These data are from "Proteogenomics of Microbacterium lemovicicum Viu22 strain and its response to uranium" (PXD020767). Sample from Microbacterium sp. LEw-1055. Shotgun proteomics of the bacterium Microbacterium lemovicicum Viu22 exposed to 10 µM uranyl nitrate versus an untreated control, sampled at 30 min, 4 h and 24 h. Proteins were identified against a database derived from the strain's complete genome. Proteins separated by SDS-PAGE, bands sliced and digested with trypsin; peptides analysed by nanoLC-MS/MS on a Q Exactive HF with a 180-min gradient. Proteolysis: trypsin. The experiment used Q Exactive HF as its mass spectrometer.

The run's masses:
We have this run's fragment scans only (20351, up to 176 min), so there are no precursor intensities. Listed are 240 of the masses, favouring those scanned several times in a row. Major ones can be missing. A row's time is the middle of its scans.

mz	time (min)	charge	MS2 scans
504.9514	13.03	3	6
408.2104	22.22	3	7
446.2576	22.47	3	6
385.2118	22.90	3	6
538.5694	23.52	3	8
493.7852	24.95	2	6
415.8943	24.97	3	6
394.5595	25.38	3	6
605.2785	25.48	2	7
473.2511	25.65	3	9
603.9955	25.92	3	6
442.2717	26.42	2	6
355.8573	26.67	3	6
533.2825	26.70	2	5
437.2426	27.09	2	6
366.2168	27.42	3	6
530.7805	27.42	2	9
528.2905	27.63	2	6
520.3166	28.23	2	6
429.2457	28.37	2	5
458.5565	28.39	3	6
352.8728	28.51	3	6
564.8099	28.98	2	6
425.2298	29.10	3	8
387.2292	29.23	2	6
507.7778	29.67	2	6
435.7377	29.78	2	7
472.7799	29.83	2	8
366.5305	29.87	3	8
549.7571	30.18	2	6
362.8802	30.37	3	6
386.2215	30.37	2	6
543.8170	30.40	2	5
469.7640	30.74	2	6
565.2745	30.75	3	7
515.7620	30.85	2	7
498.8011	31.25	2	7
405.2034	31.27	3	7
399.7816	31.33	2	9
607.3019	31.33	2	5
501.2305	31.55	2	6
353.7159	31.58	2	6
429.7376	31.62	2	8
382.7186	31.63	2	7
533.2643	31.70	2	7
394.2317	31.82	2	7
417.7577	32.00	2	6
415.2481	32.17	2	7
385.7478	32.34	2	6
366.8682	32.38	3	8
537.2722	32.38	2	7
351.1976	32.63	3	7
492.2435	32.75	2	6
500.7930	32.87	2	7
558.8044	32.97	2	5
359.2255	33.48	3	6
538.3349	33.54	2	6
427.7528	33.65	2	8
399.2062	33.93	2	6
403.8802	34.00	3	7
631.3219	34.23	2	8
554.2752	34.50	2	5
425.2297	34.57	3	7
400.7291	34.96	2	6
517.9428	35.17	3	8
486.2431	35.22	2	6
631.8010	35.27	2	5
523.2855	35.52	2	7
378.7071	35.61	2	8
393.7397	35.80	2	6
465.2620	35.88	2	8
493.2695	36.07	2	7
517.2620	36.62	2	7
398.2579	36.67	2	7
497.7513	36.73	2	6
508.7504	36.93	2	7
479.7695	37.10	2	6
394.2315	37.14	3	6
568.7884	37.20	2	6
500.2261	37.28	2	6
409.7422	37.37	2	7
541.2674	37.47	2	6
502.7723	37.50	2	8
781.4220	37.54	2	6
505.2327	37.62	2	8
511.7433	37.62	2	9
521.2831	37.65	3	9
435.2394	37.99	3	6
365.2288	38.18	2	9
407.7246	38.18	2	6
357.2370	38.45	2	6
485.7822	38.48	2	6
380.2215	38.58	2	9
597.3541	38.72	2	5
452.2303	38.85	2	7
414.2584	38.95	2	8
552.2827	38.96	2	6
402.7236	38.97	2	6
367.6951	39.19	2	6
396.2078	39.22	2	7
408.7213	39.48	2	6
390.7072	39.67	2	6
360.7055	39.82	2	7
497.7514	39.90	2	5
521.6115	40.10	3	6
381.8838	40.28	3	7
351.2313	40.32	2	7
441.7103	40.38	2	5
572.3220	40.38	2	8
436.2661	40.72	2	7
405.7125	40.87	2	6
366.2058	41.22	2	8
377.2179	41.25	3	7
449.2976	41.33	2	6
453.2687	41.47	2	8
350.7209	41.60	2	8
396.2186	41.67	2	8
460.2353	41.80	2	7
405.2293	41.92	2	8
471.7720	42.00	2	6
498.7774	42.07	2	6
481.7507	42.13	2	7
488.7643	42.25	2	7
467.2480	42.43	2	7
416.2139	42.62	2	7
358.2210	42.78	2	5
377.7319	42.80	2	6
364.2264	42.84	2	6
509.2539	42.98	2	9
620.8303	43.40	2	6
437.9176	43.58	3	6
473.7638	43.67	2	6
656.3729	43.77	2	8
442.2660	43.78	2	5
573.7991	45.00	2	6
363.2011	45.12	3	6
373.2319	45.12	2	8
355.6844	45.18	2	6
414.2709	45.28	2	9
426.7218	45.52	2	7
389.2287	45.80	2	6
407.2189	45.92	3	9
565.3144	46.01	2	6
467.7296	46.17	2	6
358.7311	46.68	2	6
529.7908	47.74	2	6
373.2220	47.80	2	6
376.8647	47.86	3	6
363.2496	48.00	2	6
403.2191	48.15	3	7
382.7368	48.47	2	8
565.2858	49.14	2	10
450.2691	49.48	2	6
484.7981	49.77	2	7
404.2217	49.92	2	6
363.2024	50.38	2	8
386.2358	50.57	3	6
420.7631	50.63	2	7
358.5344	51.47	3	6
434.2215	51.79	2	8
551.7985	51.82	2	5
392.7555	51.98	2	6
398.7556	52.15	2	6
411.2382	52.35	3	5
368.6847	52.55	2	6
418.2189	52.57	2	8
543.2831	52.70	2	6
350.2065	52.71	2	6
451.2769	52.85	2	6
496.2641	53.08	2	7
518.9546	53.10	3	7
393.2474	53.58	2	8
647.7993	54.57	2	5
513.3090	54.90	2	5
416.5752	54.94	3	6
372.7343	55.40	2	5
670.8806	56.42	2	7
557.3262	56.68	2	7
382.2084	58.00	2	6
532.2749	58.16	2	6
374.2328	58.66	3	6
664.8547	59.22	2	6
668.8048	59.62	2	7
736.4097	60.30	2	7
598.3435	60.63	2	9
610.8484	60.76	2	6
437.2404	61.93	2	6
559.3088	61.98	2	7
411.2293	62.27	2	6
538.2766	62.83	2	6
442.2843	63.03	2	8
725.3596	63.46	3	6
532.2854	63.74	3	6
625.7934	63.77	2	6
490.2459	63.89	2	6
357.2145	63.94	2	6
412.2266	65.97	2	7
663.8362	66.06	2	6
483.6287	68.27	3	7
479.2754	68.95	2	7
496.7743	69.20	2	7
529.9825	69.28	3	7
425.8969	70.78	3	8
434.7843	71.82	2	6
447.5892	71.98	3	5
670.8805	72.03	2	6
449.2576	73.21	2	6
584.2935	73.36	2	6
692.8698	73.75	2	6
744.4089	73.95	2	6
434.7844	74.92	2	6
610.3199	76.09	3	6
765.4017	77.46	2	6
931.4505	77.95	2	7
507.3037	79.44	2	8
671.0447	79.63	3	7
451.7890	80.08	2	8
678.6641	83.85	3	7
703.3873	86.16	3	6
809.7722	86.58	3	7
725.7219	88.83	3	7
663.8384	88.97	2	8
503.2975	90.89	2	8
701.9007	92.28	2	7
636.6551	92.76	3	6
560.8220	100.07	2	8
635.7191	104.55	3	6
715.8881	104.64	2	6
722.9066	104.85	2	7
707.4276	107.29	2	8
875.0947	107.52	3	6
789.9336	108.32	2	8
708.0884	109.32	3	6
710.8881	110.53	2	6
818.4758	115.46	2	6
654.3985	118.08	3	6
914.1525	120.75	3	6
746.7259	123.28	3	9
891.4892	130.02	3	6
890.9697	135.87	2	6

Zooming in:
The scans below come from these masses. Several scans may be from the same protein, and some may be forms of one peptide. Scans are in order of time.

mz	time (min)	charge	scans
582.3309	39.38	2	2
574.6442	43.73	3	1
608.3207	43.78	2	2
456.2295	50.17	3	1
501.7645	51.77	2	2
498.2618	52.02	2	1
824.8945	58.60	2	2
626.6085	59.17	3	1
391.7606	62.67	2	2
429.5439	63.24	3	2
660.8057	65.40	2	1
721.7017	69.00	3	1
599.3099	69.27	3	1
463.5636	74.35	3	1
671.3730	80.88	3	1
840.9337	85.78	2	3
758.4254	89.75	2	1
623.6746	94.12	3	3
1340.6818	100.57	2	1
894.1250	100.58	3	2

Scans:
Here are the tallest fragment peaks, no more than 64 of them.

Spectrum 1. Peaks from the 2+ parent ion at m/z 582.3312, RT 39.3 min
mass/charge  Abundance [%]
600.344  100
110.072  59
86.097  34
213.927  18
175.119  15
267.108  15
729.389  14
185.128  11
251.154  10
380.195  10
Sequence: LALHEPSAVAR
Confidence in the match: 90%
Protein: Transcriptional regulator (DC432_08305, A0A2T7WJF8, Microbacterium testaceum)
Fragment assignments: imm. L/I = 86.097, imm. H = 110.072, y1 = 175.119, b2 = 185.128, HE internal = 267.108, LHE internal = 380.195, y6 = 600.344, y7 = 729.389

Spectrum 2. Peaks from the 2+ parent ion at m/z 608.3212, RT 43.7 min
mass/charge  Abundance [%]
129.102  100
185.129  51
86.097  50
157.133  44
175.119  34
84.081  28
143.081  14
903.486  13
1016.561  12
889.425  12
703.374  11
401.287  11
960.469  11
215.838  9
Sequence: ALAAADDAVTAAR
Confidence in the match: 90%
Fragment assignments: imm. L/I = 86.097, AA internal = 143.081, a2 = 157.133, y1 = 175.119, b2 = 185.129, y7 = 703.374, y9 = 889.425, y10 = 960.469

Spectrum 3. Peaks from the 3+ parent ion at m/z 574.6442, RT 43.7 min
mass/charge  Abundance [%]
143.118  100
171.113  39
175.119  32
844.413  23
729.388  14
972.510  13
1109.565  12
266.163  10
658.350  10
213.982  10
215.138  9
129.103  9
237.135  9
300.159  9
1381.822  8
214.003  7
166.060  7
Sequence: AVELTVHKDAPTLGDR
Confidence in the match: 99%
Fragment assignments: a2 = 143.118, b2 = 171.113, y1 = 175.119, LT internal = 215.138, VH internal = 237.135, HK internal = 266.163, b3 = 300.159, y6 = 658.350, y7 = 729.388, y8 = 844.413, y9 = 972.510, y10 = 1109.565

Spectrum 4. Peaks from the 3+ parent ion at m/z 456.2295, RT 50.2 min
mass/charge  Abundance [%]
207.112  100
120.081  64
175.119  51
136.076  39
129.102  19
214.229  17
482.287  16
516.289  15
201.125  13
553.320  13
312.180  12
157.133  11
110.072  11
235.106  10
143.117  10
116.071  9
Sequence: SFVETSYAAVHR
Confidence in the match: 90%
Fragment assignments: imm. H = 110.072, imm. F = 120.081, imm. Y = 136.076, y1 = 175.119, a2 = 207.112, b2 = 235.106, y2 = 312.180, y4 = 482.287, y5 = 553.320

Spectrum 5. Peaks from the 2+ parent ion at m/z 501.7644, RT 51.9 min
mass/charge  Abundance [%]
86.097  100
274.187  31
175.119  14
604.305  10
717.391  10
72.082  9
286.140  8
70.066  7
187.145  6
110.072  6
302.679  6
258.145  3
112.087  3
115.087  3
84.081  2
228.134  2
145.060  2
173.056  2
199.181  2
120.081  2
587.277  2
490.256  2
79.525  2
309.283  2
Sequence: DGIINTDVR
Confidence in the match: 99%
Fragment assignments: imm. V = 72.082, imm. L/I = 86.097, imm. R-NH3 = 112.087, a2 = 145.060, b2 = 173.056, y1 = 175.119, IN internal = 228.134, a3 = 258.145, y2 = 274.187, b3 = 286.140, y4 = 490.256, y5-NH3 = 587.277, y5 = 604.305, y6 = 717.391

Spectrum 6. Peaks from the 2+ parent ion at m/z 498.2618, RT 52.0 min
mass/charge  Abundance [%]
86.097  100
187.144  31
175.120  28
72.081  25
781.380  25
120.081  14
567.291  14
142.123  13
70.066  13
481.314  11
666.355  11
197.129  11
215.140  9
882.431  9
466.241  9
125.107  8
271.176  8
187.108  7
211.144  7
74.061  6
Sequence: LTDVTSGFR
Confidence in the match: 99%
Protein: Glycosyl transferase family 2 (MLI01_16980, A0A4Y4BAC8, Microbacterium maritypicum)
Fragment assignments: imm. V = 72.081, imm. T = 74.061, imm. L/I = 86.097, imm. F = 120.081, y1 = 175.120, a2 = 187.144, b2-H2O = 197.129, b2 = 215.140, y4 = 466.241, y5 = 567.291, y6 = 666.355, y7 = 781.380, y8 = 882.431

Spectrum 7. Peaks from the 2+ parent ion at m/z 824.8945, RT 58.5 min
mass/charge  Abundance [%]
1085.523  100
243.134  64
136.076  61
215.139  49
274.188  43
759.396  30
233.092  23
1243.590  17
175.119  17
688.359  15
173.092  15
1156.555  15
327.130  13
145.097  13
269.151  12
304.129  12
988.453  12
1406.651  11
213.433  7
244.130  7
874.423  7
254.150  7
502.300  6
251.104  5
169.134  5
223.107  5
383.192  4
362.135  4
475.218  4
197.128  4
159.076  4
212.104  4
Sequence: LEYSAPNDAGEVEVR
Confidence in the match: 99%
Fragment assignments: imm. Y = 136.076, SA internal = 159.076, y1 = 175.119, PN internal = 212.104, a2 = 215.139, YS-CO internal = 223.107, YS-H2O internal = 233.092, b2 = 243.134, YS internal = 251.104, y2 = 274.188, PND internal = 327.130, b4-H2O = 475.218, y4 = 502.300, y6 = 688.359, y7 = 759.396, y8 = 874.423, y9 = 988.453, y10 = 1085.523, y11 = 1156.555, y12 = 1243.590, y13 = 1406.651

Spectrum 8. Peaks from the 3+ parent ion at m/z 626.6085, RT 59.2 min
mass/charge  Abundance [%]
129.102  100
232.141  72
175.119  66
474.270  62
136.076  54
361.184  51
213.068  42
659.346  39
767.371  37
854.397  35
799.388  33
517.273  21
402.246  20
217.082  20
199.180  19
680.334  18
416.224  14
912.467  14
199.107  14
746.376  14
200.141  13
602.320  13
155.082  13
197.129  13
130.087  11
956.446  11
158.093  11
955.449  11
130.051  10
Sequence: not identified
Some peaks fit a peptide that may have been co-isolated: AKIVATLGPATSSYDQVR, charge 3, m/z 626.34; its peaks: y1 = 175.119, b2 = 200.141, y3 = 402.246, y4 = 517.273, y5 = 680.334, y6 = 767.371, y7 = 854.397, y8 = 955.449

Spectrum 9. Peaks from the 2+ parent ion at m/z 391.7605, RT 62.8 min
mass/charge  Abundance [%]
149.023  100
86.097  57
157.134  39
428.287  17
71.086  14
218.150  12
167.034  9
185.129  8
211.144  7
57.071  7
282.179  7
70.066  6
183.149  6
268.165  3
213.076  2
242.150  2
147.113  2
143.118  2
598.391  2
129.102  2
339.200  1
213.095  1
Sequence: ALGIPLAK
Confidence in the match: 99%
Protein: Carbamoyl phosphate synthase large chain (carB, A0A147F5A9, Microbacterium testaceum)
Fragment assignments: imm. P = 70.066, imm. L/I = 86.097, y1-H2O = 129.102, y1 = 147.113, a2 = 157.134, IP-CO internal = 183.149, b2 = 185.129, IP internal = 211.144, y2 = 218.150, b3 = 242.150, GIP internal = 268.165, PLA internal = 282.179, y4 = 428.287, y6 = 598.391

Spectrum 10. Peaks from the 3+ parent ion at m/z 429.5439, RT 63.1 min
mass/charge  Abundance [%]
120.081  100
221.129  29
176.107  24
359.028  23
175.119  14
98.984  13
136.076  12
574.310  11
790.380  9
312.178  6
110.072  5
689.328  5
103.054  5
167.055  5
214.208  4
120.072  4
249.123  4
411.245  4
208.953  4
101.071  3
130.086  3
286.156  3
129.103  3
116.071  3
Sequence: FTTFTDYVHR
Confidence in the match: 99%
Fragment assignments: imm. H = 110.072, imm. F = 120.081, imm. Y = 136.076, y1 = 175.119, a2 = 221.129, b2 = 249.123, y2 = 312.178, y3 = 411.245, y4 = 574.310, y5 = 689.328, y6 = 790.380

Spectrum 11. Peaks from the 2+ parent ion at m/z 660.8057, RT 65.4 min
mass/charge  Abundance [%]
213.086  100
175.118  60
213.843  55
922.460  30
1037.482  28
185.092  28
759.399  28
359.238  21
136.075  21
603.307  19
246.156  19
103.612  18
Sequence: ADPDYGVEDLAR
Confidence in the match: 99%
Fragment assignments: imm. Y = 136.075, y1 = 175.118, DP-CO internal = 185.092, DP internal = 213.086, y2 = 246.156, y3 = 359.238, y5 = 603.307, y7 = 759.399, y8 = 922.460, y9 = 1037.482

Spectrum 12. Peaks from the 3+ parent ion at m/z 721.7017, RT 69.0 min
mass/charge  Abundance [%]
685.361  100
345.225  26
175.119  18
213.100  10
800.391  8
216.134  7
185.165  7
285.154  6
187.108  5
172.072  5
Sequence: SKGNLVEFAASMKDPGADAVR
Confidence in the match: 90%
Fragment assignments: GN internal = 172.072, y1 = 175.119, b2 = 216.134, GNL internal = 285.154, y3 = 345.225, y7 = 685.361, y8 = 800.391

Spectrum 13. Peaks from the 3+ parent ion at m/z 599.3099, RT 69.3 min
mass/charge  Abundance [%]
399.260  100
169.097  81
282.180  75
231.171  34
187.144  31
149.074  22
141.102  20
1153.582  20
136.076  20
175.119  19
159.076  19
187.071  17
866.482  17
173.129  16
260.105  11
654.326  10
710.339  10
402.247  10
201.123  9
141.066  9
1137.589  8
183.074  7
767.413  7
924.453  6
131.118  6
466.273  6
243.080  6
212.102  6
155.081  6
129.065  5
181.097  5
Sequence: MQQASLDGVVIHDINR
Confidence in the match: 90%
Fragment assignments: y1 = 175.119, b2-NH3 = 243.080, b2 = 260.105, y3 = 402.247, y5 = 654.326, y6 = 767.413, y7 = 866.482, y10 = 1137.589

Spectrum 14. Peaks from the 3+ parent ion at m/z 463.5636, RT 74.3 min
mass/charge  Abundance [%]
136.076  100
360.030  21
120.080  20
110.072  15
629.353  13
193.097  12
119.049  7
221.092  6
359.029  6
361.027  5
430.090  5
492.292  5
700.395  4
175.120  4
Sequence: YGYGTFAHGFLR
Confidence in the match: 90%
Fragment assignments: imm. H = 110.072, imm. F = 120.080, imm. Y = 136.076, y1 = 175.120, a2 = 193.097, b2 = 221.092, y4 = 492.292, y5 = 629.353, y6 = 700.395

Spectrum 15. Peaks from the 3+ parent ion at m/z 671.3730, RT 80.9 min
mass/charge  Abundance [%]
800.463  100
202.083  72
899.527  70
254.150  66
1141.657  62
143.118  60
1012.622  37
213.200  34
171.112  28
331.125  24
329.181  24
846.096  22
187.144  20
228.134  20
Sequence: GTLGINSEVEIVGLRPTQ(deam)K
Confidence in the match: 80%
Fragment assignments: LG-CO internal = 143.118, LG internal = 171.112, NS internal = 202.083, IN internal = 228.134, b3-H2O = 254.150, b4 = 329.181, NSE internal = 331.125, y7 = 800.463, y8 = 899.527, y9 = 1012.622, y10 = 1141.657

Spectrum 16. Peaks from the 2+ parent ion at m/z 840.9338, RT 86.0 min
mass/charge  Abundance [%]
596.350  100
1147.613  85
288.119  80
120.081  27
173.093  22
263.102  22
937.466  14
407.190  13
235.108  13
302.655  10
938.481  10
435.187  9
Sequence: TADFVPLPEDPAGPVR
Confidence in the match: 90%
Fragment assignments: imm. F = 120.081, b2 = 173.093, DF-CO internal = 235.108, DF internal = 263.102, b3 = 288.119, a4 = 407.190, b4 = 435.187, y6 = 596.350, y9 = 937.466, y11 = 1147.613

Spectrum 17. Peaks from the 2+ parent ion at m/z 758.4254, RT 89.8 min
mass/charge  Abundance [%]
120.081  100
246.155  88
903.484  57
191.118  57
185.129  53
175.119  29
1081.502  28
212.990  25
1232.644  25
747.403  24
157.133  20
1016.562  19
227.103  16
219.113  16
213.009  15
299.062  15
Sequence: LAVTDLGVTTIADAR
Confidence in the match: 99%
Fragment assignments: a2 = 157.133, y1 = 175.119, b2 = 185.129, y2 = 246.155, y7 = 747.403, y9 = 903.484, y10 = 1016.562, y12 = 1232.644

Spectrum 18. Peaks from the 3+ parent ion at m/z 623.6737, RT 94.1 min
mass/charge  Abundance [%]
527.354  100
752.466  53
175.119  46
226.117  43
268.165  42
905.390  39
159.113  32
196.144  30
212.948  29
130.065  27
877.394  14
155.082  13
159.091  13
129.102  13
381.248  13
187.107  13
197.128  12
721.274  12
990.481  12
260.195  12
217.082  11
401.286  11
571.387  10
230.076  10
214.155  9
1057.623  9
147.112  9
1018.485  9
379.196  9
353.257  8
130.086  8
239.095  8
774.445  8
Sequence: no confident match

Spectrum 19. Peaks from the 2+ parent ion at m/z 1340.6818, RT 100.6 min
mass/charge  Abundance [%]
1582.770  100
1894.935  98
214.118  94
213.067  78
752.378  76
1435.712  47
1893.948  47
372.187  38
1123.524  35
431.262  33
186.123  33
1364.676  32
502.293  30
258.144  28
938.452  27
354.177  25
Sequence: NVTGVTTNPTIFAGALANGESYAGQVK
Confidence in the match: 90%
Fragment assignments: a2 = 186.123, b2 = 214.118, VTG internal = 258.144, b4-H2O = 354.177, b4 = 372.187, y4 = 431.262, y5 = 502.293, y7 = 752.378, y9 = 938.452, y11 = 1123.524, y14 = 1364.676, y15 = 1435.712, y16 = 1582.770, y19 = 1893.948, y19 M+1 = 1894.935

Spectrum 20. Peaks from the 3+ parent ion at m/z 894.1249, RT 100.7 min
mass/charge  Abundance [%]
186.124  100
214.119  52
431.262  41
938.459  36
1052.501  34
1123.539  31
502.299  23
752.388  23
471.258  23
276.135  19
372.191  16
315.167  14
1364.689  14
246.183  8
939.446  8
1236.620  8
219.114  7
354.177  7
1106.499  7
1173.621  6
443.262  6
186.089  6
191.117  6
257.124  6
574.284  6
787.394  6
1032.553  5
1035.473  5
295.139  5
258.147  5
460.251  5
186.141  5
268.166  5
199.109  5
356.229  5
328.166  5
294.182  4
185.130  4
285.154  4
Same neutral mass as scan 19, in a different charge state and at about the same time. Recurring here: scan 19's b2, b4, y4, y5, y7, y9, y11 and y14.
Sequence: NVTGVTTNPTIFAGALANGESYAGQVK
Confidence in the match: 99%
Fragment assignments: AL internal = 185.130, AN internal = 186.089, a2 = 186.124, FA-CO internal = 191.117, PT internal = 199.109, b2 = 214.119, FA internal = 219.114, y2 = 246.183, AGQ internal = 257.124, VTG internal = 258.147, FAG internal = 276.135, GQV internal = 285.154, b3 = 315.167, b4-H2O = 354.177, y3-H2O = 356.229, b4 = 372.191, y4 = 431.262, a5 = 443.262, b5 = 471.258, y5 = 502.299, y7 = 752.388, b8 = 787.394, y9 = 938.459, y10-NH3 = 1035.473, y10 = 1052.501, y11-NH3 = 1106.499, y11 = 1123.539, y12 = 1236.620, y14 = 1364.689

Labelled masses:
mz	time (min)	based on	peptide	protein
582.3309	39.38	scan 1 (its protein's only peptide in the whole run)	LALHEPSAVAR	Transcriptional regulator (A0A2T7WJF8) (rests on one peptide)
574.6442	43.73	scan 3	AVELTVHKDAPTLGDR	-
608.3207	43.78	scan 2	ALAAADDAVTAAR	-
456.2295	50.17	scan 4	SFVETSYAAVHR	-
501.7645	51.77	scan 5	DGIINTDVR	-
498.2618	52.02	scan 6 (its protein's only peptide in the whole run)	LTDVTSGFR	Glycosyl transferase family 2 (A0A4Y4BAC8) (rests on one peptide)
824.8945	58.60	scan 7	LEYSAPNDAGEVEVR	-
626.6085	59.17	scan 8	not assigned	-
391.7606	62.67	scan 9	ALGIPLAK	carB
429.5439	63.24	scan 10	FTTFTDYVHR	-
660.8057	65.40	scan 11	ADPDYGVEDLAR	-
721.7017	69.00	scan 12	SKGNLVEFAASMKDPGADAVR	-
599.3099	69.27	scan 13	MQQASLDGVVIHDINR	-
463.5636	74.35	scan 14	YGYGTFAHGFLR	-
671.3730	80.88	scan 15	GTLGINSEVEIVGLRPTQ(deam)K (uncertain)	-
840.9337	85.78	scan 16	TADFVPLPEDPAGPVR	-
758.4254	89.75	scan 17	LAVTDLGVTTIADAR	-
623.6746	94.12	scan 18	not assigned	-
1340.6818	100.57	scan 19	NVTGVTTNPTIFAGALANGESYAGQVK	-
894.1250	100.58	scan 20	NVTGVTTNPTIFAGALANGESYAGQVK	-